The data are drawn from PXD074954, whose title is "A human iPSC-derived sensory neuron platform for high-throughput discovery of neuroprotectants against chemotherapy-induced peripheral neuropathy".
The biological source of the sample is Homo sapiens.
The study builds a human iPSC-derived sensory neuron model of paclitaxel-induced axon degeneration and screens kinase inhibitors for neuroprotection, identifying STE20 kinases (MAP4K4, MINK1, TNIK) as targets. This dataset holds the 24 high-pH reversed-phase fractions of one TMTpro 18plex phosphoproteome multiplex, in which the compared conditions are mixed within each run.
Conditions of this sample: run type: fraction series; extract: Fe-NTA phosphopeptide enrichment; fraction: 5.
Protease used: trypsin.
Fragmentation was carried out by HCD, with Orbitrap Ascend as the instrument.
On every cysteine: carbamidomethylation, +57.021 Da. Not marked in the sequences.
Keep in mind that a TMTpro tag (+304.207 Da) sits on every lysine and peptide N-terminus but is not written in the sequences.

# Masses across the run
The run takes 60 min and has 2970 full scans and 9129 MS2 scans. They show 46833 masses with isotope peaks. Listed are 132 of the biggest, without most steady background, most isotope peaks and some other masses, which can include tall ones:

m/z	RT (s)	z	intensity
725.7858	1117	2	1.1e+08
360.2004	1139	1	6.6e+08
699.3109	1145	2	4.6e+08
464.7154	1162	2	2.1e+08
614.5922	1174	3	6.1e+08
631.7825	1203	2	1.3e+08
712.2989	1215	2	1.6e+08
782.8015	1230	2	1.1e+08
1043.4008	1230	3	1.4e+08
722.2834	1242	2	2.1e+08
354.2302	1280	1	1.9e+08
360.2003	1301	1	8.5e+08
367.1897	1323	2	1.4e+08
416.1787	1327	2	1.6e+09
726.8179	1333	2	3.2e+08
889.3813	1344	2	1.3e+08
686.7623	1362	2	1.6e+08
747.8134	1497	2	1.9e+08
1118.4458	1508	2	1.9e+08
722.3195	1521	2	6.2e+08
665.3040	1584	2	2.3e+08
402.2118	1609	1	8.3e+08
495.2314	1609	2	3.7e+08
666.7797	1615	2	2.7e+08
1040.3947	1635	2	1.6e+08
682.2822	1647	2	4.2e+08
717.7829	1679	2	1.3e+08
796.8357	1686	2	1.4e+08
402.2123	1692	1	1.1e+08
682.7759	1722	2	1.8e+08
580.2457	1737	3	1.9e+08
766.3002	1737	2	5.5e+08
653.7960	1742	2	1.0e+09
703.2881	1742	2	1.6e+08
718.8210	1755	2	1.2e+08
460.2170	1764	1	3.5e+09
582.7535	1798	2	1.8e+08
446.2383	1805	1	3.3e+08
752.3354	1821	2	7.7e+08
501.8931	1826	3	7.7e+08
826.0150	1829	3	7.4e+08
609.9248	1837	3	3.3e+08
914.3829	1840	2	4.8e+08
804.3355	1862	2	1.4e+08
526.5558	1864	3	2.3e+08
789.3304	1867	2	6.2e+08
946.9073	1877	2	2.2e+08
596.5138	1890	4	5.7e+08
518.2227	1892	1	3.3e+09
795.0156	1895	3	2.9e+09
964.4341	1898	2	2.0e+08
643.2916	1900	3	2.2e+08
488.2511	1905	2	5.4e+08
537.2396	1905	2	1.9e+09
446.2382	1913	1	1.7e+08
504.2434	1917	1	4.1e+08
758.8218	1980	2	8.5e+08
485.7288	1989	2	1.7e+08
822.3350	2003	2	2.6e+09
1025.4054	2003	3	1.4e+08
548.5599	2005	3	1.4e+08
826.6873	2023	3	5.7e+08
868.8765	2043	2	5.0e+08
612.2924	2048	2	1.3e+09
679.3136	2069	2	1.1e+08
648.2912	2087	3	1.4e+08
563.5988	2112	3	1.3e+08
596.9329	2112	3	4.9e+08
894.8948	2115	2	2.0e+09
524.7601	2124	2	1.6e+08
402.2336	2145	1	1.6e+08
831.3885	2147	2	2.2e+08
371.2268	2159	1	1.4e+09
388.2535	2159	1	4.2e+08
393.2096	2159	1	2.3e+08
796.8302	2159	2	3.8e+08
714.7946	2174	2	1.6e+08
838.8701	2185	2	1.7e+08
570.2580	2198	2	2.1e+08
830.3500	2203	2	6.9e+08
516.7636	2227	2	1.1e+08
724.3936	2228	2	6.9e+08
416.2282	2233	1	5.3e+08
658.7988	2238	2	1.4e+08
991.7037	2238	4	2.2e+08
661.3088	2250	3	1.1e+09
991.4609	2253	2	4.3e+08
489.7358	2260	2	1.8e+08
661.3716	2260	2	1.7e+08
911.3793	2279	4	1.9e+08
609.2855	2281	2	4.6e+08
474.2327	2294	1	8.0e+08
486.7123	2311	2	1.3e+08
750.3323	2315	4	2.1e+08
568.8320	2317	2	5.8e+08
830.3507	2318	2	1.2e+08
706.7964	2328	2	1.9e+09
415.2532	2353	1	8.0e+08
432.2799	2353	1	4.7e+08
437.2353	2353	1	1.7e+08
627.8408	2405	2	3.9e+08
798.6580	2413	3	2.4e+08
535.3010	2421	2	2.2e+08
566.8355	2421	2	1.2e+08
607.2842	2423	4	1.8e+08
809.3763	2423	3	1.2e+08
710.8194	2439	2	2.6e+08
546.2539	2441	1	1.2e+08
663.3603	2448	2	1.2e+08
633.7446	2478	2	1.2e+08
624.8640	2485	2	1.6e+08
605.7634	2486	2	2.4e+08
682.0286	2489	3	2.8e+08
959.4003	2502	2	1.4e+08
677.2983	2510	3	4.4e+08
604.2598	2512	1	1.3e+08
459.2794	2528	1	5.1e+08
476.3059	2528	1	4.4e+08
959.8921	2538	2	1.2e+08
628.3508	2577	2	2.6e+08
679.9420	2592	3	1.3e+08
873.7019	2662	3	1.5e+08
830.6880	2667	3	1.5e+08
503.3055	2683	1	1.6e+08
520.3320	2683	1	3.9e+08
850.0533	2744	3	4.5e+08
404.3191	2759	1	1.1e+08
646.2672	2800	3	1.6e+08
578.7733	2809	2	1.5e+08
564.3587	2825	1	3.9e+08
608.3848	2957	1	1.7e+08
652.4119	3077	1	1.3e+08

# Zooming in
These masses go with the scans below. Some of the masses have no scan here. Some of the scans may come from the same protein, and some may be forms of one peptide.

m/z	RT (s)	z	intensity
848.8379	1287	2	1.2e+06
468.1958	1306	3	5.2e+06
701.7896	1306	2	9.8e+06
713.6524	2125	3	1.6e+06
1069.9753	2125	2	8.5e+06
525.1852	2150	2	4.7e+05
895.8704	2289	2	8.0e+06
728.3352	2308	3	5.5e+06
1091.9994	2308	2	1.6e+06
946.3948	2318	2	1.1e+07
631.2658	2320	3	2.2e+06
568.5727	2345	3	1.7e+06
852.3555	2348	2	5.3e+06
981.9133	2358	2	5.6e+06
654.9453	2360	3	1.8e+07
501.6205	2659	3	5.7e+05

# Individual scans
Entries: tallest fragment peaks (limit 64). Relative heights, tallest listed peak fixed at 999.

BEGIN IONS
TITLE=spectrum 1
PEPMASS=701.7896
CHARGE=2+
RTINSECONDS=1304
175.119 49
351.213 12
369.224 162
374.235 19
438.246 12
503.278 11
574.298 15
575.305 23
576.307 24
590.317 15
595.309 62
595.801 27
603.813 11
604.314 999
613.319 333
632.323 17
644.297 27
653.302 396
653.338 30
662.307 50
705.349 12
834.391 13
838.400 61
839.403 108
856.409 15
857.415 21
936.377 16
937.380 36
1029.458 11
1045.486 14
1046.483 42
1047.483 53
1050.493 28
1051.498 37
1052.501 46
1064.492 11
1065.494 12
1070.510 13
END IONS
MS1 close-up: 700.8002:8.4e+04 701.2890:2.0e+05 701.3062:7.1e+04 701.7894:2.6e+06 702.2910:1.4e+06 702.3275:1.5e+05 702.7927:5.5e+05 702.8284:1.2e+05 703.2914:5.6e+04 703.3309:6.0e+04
Rank 1: S(+79.97)EEHS(+79.97)PPR
Assignment confidence: 90%
Close rivals: none found
Protein: RNA-binding protein 12B (RBM12B, Q8IXT5)
Labelled peaks:
175.12,y1
351.21,y3-H2O
369.22,y3
438.25,y4-H3PO4
503.28,b2-H3PO4
575.31,y5-H3PO4
632.32,b3-H3PO4
936.38,b5-H3PO4

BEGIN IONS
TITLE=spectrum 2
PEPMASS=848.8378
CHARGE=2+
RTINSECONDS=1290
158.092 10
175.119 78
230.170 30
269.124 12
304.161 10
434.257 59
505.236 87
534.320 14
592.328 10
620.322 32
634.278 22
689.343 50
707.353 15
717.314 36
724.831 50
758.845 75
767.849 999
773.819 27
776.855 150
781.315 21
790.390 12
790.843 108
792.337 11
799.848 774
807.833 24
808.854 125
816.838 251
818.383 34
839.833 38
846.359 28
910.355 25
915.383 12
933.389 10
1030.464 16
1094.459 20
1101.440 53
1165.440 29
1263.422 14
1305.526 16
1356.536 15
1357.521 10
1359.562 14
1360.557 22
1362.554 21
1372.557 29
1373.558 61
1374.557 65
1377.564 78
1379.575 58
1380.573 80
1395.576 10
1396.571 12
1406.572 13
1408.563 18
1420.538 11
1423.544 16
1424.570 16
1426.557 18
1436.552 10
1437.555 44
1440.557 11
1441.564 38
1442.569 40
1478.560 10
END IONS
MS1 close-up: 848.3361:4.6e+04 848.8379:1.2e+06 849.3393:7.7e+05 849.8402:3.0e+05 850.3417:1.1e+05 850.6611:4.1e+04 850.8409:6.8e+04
Rank 1: EGES(+79.97)EM(+15.99)EGGSER
Assignment confidence: 99%
Close rivals: none found
Protein: Transcription elongation factor A protein-like 4 (TCEAL4, Q96EI5)
Labelled peaks:
158.09,y1-NH3
175.12,y1
304.16,y2
434.26,b1
505.24,y5
592.33,a3
620.32,b3
634.28,y6
689.34,b4-H3PO4
717.31,y7-CH4SO
781.32,y7
799.85,precursor-H3PO4^2
816.84,precursor-CH4SO^2
818.38,b5-H3PO4
839.83,precursor-H2O^2
846.36,y8-CH4SO
910.36,y8
1094.46,b7-H3PO4
1165.44,y11-H3PO4
1263.42,y11
1424.57,b11-H3PO4

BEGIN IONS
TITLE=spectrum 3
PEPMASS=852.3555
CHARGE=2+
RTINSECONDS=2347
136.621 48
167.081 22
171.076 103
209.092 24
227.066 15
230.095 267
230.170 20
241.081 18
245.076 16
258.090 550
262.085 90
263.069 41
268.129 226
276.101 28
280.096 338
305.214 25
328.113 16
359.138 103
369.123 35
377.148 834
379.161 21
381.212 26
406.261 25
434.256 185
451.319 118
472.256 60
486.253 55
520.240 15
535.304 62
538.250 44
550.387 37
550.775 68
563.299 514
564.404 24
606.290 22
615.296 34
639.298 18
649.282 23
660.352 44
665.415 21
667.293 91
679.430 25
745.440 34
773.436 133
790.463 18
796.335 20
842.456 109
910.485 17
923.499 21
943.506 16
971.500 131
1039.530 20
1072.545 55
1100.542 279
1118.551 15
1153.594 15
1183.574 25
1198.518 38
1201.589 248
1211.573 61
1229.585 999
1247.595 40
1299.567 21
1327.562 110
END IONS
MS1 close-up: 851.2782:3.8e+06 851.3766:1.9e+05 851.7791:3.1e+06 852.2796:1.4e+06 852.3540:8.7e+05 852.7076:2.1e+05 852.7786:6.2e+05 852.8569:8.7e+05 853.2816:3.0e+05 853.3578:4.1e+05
Rank 1: EEPLS(+79.97)EEEPCT
Assignment confidence: 99%
Close rivals: none found
Protein: Nucleolar protein 58 (NOP58, Q9Y2X3)
Labelled peaks:
230.10,PC-CO internal
258.09,PC internal
262.09,y2-H2O
280.10,y2
305.21,cleaved tag
359.14,y3-H2O
377.15,y3
406.26,a1
434.26,b1
535.30,a2
563.30,b2
660.35,b3
745.44,a4
773.44,b4
842.46,b5-H3PO4
971.50,b6-H3PO4
1100.54,b7-H3PO4
1198.52,b7
1229.59,b8-H3PO4
1299.57,a8
1327.56,b8

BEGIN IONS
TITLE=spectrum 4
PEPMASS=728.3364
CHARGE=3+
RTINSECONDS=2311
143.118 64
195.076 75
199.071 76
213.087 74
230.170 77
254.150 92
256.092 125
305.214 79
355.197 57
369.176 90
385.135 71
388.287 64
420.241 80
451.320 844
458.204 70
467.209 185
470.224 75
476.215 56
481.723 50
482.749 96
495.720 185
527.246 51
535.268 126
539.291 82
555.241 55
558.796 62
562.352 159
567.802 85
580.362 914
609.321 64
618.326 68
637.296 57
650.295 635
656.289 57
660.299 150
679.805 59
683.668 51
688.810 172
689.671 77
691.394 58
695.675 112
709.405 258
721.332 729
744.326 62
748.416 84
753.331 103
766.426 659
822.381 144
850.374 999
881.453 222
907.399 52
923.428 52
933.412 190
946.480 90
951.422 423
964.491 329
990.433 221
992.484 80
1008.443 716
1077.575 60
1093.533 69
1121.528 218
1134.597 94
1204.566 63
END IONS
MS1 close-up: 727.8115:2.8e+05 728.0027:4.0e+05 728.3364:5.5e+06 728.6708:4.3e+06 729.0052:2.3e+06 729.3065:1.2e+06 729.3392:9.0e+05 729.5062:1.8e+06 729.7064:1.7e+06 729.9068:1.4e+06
Rank 1: DDDAETGLT(+79.97)DGEEK
Assignment confidence: 99%
Close rivals: none found
Protein: Synaptotagmin-1 (SYT1, P21579)
Labelled peaks:
305.21,cleaved tag
420.24,b1
451.32,y1
482.75,y6-H3PO4^2
535.27,b2
539.29,y7-H3PO4^2
562.35,y2-H2O
567.80,y8-H3PO4^2
580.36,y2
618.33,y9-H3PO4^2
650.30,b3
691.39,y3-H2O
695.68,precursor-H3PO4^3
709.41,y3
721.33,b4
748.42,y4-H2O
766.43,y4
822.38,a5
850.37,b5
881.45,y5
923.43,a6
933.41,b6-H2O
951.42,b6
964.49,y6-H3PO4
990.43,b7-H2O
1008.44,b7
1077.58,y7-H3PO4
1093.53,a8
1121.53,b8
1134.60,y8-H3PO4
1204.57,b9-H3PO4

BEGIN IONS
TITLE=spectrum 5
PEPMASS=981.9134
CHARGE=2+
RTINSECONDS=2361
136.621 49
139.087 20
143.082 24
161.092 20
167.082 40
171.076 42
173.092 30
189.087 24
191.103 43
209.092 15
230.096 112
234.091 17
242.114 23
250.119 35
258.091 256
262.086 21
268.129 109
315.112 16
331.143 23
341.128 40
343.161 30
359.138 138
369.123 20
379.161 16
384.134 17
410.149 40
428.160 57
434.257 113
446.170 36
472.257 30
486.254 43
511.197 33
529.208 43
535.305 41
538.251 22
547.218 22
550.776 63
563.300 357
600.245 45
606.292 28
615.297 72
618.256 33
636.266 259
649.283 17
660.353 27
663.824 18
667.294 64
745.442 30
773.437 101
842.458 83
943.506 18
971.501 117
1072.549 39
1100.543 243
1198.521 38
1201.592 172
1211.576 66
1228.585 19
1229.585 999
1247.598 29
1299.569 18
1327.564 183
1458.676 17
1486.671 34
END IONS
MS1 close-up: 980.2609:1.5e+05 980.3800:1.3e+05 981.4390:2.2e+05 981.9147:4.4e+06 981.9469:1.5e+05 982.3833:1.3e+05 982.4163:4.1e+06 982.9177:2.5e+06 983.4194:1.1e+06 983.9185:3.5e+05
Against scan 3, the neutral mass is about 259.12 Da heavier. Shared peaks include scan 3's b1, b2, b3, b4, b7 and b8. Shifted by that mass: scan 3's y3 to 636.27 (y6 here).
Rank 1: EEPLS(+79.97)EEEPCTSTA
Assignment confidence: 99%
Close rivals: none found
Protein: Nucleolar protein 58 (NOP58, Q9Y2X3)
Labelled peaks:
161.09,TS-CO internal
171.08,TS-H2O internal
173.09,y2-H2O
189.09,TS internal
191.10,y2
230.10,PC-CO internal
234.09,CT-CO internal
258.09,PC internal
262.09,CT internal
341.13,PCT-H2O internal
359.14,PCT internal
434.26,b1
446.17,PCTS internal
535.31,a2
547.22,PCTST internal
563.30,b2
618.26,y6-H2O
636.27,y6
660.35,b3
745.44,a4
773.44,b4
842.46,b5-H3PO4
971.50,b6-H3PO4
1100.54,b7-H3PO4
1198.52,b7
1229.59,b8-H3PO4
1299.57,a8
1327.56,b8
1486.67,b10-H3PO4

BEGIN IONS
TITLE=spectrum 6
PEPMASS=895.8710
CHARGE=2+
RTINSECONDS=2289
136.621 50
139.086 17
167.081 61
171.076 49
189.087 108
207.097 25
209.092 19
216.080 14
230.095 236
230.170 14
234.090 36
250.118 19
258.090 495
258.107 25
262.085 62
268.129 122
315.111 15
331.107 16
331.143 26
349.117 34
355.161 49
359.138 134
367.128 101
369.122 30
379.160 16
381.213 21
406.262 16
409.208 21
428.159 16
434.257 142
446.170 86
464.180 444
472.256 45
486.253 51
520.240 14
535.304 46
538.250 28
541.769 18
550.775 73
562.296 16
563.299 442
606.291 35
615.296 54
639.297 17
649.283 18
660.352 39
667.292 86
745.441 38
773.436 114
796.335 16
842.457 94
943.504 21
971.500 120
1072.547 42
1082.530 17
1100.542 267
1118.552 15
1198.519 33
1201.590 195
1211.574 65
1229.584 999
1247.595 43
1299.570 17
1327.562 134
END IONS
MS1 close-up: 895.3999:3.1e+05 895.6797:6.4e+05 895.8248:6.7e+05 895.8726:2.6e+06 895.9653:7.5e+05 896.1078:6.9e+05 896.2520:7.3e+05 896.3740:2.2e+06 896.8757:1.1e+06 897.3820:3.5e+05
Against scan 3, the neutral mass is about 87.03 Da heavier. The peaks in common include scan 3's b1, b2, b3, b4, b7 and b8. Moved by the same mass: scan 3's y2 to 367.13 (y3 here), y3 to 464.18 (y4 here).
Rank 1: EEPLS(+79.97)EEEPCTS
Assignment confidence: 99%
Close rivals: none found
Protein: Nucleolar protein 58 (NOP58, Q9Y2X3)
Labelled peaks:
189.09,y2-H2O
207.10,y2
230.10,PC-CO internal
234.09,CT-CO internal
258.09,PC internal
262.09,CT internal
349.12,y3-H2O
359.14,PCT internal
367.13,y3
406.26,a1
434.26,b1
446.17,y4-H2O
464.18,y4
535.30,a2
563.30,b2
660.35,b3
745.44,a4
773.44,b4
842.46,b5-H3PO4
971.50,b6-H3PO4
1100.54,b7-H3PO4
1198.52,b7
1229.58,b8-H3PO4
1299.57,a8
1327.56,b8

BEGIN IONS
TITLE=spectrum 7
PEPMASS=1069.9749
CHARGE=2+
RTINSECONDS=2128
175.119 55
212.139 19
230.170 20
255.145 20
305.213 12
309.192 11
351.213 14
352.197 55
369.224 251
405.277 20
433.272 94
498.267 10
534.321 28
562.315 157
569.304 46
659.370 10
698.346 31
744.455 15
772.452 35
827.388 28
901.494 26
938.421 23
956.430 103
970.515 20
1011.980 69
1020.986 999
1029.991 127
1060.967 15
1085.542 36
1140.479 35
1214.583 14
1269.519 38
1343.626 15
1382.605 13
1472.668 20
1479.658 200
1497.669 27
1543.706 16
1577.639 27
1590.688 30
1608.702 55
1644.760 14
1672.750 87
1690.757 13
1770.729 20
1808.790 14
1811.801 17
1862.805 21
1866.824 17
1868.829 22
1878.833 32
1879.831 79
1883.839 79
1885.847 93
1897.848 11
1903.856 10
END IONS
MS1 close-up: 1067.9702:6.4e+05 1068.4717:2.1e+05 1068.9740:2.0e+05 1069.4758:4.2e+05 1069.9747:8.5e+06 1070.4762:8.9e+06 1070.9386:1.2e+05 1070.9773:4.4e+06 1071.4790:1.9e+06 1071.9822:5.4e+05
Rank 1: QEPIES(+79.97)DEEEAEPPR
Assignment confidence: 99%
Close rivals: none found
Protein: Histone deacetylase 4 (HDAC4, P56524)
Labelled peaks:
175.12,y1
255.15,y2-NH3
305.21,cleaved tag
351.21,y3-H2O
352.20,y3-NH3
369.22,y3
405.28,a1
433.27,b1
498.27,y4
534.32,a2
562.32,b2
569.30,y5
659.37,b3
698.35,y6
744.46,a4
772.45,b4
827.39,y7
901.49,b5
938.42,y8-H2O
956.43,y8
970.52,b6-H3PO4
1020.99,precursor-H3PO4^2
1060.97,precursor-H2O^2
1085.54,b7-H3PO4
1140.48,y10-H3PO4
1214.58,b8-H3PO4
1269.52,y11-H3PO4
1343.63,b9-H3PO4
1382.61,y12-H3PO4
1472.67,b10-H3PO4
1479.66,y13-H3PO4
1543.71,b11-H3PO4
1577.64,y13
1608.70,y14-H3PO4
1672.75,b12-H3PO4
1770.73,b12

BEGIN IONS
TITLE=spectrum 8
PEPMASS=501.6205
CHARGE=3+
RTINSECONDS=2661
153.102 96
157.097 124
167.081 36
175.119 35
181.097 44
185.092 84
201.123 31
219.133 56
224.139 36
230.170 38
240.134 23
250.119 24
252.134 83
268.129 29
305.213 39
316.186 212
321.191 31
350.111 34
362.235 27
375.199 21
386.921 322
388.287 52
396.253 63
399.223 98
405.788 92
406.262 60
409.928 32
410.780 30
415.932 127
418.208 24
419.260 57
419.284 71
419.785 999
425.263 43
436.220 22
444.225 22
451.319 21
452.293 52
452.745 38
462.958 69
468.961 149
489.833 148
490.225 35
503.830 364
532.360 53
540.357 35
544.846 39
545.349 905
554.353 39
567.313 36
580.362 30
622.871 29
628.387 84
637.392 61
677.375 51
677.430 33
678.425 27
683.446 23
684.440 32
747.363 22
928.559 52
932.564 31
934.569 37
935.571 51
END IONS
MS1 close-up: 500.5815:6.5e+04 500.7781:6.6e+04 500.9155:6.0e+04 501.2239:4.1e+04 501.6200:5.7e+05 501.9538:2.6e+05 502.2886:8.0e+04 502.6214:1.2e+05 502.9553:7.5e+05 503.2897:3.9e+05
Rank 1: TKPAT(+79.97)PSL
Assignment confidence: 99%
Close rivals: none found
Protein: Protein bicaudal D homolog 2 (BICD2, Q8TD16)
Labelled peaks:
157.10,PS-CO internal
167.08,PS-H2O internal
185.09,PS internal
201.12,y2-H2O
219.13,y2
305.21,cleaved tag
316.19,y3
350.11,PAT(+79.97) internal
399.22,y4-H3PO4
406.26,b1
410.78,b2-H2O^2
419.79,b2^2
468.96,precursor-H3PO4^3
503.83,b4^2
545.35,b5-H3PO4^2
567.31,y6-H3PO4
637.39,b7-H3PO4^2
677.38,b7-H2O^2

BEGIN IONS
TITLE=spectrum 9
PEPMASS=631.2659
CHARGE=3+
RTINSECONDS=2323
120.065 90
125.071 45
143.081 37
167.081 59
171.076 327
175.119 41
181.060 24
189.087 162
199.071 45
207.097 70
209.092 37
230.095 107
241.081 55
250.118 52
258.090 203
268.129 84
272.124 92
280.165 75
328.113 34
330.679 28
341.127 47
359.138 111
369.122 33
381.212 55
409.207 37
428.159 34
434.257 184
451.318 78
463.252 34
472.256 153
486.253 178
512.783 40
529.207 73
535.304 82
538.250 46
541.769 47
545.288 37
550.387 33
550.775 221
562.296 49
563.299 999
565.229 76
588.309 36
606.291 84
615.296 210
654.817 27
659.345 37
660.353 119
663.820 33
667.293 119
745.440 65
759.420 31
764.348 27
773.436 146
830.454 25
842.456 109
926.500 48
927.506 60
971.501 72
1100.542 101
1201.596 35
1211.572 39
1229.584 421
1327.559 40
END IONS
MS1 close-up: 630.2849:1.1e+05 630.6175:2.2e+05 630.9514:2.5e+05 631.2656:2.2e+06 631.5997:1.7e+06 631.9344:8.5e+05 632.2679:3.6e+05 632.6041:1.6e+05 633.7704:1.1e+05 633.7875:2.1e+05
Against scan 5, this peptide measures about 71.04 Da lighter. Recurring here: scan 5's b1, b2, b3, b4 and b8. Moved by the same mass: that scan's y2 to 120.07 (y1 here), y6 to 565.23 (y5 here).
Rank 1: EEPLS(+79.97)EEEPCTST
Assignment confidence: 99%
Close rivals: none found
Protein: Nucleolar protein 58 (NOP58, Q9Y2X3)
Labelled peaks:
120.07,y1
189.09,y2-H2O
207.10,y2
230.10,PC-CO internal
258.09,PC internal
341.13,PCT-H2O internal
359.14,PCT internal
434.26,b1
535.30,a2
545.29,b2-H2O
563.30,b2
565.23,y5
660.35,b3
745.44,a4
773.44,b4
842.46,b5-H3PO4
971.50,b6-H3PO4
1100.54,b7-H3PO4
1229.58,b8-H3PO4
1327.56,b8

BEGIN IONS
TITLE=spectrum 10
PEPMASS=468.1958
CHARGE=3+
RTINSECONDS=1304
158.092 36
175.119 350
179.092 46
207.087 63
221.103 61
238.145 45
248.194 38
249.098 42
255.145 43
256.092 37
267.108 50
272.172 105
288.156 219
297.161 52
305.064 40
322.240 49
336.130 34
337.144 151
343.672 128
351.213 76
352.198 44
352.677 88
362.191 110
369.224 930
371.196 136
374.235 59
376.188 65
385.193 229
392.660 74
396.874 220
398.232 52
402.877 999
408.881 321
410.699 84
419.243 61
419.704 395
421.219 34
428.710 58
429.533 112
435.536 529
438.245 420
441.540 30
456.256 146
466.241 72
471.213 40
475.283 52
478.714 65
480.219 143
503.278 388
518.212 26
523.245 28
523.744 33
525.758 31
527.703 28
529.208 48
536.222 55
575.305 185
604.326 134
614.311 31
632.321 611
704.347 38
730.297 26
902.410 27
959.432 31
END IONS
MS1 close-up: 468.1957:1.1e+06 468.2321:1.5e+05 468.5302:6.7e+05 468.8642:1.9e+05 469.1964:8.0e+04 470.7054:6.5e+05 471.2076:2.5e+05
Rank 1: S(+79.97)EEHS(+79.97)PPR
Assignment confidence: 99%
Close rivals: none found
Protein: RNA-binding protein 12B (RBM12B, Q8IXT5)
Labelled peaks:
158.09,y1-NH3
175.12,y1
249.10,EH-H2O internal
255.15,y2-NH3
267.11,EH internal
272.17,y2
288.16,y5-H3PO4^2
305.06,HS(+79.97) internal
337.14,y5^2
351.21,y3-H2O
352.20,y3-NH3
352.68,y6-H3PO4^2
369.22,y3
385.19,b4-H3PO4^2
392.66,y6-H2O^2
435.54,precursor-H3PO4^3
438.25,y4-H3PO4
503.28,b2-H3PO4
518.21,y4-H2O
536.22,y4
575.31,y5-H3PO4
632.32,b3-H3PO4
704.35,y6-H3PO4
730.30,b3

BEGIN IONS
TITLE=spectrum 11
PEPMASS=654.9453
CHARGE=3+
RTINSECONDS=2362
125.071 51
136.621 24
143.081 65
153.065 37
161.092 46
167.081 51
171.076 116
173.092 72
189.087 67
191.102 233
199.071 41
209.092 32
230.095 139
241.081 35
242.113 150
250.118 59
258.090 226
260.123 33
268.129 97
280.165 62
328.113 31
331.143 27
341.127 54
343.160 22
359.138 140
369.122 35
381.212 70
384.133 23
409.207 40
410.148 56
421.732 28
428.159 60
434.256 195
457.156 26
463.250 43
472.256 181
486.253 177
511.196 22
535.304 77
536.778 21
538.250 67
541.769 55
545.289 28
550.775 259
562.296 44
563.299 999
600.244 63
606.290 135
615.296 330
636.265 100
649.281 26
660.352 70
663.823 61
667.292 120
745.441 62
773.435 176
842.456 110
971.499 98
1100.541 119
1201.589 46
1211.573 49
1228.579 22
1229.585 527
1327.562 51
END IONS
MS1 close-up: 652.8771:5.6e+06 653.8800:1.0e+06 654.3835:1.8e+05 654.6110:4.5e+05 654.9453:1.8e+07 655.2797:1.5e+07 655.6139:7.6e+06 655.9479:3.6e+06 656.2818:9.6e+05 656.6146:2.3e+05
The same neutral mass as scan 5, in a different charge state and at about the same time. Recurring here: that scan's b1, b2, b3, b4, b8, y2 and y6.
Rank 1: EEPLS(+79.97)EEEPCTSTA
Assignment confidence: 99%
Close rivals: none found
Protein: Nucleolar protein 58 (NOP58, Q9Y2X3)
Labelled peaks:
161.09,TS-CO internal
171.08,TS-H2O internal
173.09,y2-H2O
189.09,TS internal
191.10,y2
230.10,PC-CO internal
258.09,PC internal
260.12,y3-H2O
341.13,PCT-H2O internal
359.14,PCT internal
434.26,b1
535.30,a2
545.29,b2-H2O
563.30,b2
636.27,y6
660.35,b3
745.44,a4
773.44,b4
842.46,b5-H3PO4
971.50,b6-H3PO4
1100.54,b7-H3PO4
1229.59,b8-H3PO4
1327.56,b8

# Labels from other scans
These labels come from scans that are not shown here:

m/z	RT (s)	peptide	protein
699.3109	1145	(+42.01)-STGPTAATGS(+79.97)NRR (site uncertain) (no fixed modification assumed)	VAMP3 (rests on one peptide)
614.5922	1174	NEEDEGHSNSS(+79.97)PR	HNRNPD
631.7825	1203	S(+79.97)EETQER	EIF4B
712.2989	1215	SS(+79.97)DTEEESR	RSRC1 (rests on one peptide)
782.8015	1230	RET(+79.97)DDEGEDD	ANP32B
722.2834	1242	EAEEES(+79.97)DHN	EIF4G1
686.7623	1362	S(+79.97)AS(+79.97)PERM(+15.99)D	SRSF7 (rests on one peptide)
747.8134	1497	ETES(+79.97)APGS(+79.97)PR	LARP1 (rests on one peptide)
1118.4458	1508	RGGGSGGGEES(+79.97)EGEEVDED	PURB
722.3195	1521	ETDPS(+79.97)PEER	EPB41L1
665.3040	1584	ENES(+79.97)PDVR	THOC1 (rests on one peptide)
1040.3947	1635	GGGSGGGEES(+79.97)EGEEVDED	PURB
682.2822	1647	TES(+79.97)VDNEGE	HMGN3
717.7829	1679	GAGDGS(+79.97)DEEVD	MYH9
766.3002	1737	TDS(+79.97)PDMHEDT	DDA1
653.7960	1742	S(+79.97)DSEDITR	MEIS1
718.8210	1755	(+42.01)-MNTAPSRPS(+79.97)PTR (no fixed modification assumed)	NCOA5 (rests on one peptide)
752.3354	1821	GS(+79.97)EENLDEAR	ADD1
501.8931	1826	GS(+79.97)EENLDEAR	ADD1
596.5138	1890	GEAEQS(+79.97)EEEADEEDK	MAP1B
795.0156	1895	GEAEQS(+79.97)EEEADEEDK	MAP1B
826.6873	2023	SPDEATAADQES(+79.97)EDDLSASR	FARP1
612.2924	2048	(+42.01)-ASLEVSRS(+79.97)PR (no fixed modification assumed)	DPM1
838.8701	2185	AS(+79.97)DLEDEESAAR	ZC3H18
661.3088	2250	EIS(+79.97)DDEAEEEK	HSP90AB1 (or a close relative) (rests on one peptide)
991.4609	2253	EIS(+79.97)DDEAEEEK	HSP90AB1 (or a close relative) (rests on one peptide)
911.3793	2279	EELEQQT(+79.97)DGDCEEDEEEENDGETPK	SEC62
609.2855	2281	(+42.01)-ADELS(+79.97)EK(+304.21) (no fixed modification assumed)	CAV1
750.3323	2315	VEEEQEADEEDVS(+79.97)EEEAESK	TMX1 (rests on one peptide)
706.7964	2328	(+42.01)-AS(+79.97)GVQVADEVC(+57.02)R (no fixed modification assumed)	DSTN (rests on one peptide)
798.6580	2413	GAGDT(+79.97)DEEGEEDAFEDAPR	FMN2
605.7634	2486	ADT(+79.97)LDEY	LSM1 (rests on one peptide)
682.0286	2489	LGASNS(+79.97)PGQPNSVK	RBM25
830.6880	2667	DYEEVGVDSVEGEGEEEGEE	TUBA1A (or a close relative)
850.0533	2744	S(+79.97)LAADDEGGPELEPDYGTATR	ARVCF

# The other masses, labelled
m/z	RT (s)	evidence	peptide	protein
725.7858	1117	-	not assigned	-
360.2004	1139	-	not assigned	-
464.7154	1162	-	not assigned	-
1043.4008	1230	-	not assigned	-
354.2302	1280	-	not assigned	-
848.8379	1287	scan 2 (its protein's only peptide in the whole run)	EGES(+79.97)EM(+15.99)EGGSER	TCEAL4 (rests on one peptide)
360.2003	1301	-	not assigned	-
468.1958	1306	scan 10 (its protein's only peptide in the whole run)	S(+79.97)EEHS(+79.97)PPR	RBM12B (rests on one peptide)
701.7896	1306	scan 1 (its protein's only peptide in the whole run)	S(+79.97)EEHS(+79.97)PPR	RBM12B (rests on one peptide)
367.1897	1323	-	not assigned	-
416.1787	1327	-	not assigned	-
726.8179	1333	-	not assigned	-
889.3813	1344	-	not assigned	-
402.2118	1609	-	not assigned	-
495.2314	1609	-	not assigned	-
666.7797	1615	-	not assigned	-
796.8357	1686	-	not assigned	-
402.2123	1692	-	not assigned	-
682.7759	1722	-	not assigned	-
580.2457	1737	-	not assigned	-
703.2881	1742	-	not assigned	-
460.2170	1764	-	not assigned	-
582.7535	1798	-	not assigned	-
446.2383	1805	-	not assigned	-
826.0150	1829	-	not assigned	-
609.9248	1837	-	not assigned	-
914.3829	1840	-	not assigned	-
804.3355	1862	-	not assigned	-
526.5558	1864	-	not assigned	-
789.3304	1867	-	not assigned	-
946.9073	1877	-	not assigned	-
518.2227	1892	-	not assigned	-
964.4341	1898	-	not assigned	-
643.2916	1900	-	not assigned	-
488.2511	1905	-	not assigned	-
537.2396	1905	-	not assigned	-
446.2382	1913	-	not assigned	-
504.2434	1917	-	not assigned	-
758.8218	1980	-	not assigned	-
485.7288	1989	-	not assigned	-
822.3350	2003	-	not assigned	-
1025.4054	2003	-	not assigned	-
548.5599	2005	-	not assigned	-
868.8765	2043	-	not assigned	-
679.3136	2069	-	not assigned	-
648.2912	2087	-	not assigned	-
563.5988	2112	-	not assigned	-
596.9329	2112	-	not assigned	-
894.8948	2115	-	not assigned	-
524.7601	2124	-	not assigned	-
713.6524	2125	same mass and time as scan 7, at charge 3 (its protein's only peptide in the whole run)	QEPIES(+79.97)DEEEAEPPR	HDAC4 (rests on one peptide)
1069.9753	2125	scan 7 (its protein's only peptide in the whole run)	QEPIES(+79.97)DEEEAEPPR	HDAC4 (rests on one peptide)
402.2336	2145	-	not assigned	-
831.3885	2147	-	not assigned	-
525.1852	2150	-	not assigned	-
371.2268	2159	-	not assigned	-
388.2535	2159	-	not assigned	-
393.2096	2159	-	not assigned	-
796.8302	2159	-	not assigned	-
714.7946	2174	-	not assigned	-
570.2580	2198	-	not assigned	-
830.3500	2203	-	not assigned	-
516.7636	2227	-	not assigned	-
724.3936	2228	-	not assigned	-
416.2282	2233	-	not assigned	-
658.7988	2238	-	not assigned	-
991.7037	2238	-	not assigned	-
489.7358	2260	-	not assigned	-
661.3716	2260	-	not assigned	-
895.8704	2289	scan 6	EEPLS(+79.97)EEEPCTS	NOP58
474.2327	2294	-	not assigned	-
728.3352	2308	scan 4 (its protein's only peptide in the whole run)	DDDAETGLT(+79.97)DGEEK	SYT1 (rests on one peptide)
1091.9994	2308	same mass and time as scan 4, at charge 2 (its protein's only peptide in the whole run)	DDDAETGLT(+79.97)DGEEK	SYT1 (rests on one peptide)
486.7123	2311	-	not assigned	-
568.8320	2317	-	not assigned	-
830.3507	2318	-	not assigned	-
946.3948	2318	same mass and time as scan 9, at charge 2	EEPLS(+79.97)EEEPCTST	NOP58
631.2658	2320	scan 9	EEPLS(+79.97)EEEPCTST	NOP58
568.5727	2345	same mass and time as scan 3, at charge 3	EEPLS(+79.97)EEEPCT	NOP58
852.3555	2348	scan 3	EEPLS(+79.97)EEEPCT	NOP58
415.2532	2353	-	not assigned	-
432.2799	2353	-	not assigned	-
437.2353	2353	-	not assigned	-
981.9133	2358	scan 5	EEPLS(+79.97)EEEPCTSTA	NOP58
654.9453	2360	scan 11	EEPLS(+79.97)EEEPCTSTA	NOP58
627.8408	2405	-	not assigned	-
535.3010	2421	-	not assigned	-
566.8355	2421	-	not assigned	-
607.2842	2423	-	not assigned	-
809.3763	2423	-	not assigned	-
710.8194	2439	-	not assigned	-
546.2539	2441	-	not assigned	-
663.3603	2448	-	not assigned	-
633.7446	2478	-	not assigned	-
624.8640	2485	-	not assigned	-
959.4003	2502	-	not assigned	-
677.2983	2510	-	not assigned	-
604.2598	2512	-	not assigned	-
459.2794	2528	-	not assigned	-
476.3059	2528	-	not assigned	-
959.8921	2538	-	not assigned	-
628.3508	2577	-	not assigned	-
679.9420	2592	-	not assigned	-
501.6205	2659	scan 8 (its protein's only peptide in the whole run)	TKPAT(+79.97)PSL	BICD2 (rests on one peptide)
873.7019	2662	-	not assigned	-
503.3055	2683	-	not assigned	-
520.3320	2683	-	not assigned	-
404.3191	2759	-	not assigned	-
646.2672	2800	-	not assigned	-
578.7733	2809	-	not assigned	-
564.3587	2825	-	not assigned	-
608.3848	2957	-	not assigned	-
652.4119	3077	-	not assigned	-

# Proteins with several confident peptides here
- Scans 3, 5, 6, 9 and 11: 4 peptides of Nucleolar protein 58 (NOP58, Q9Y2X3). These scans cover residues 498-511 of its 529 residues.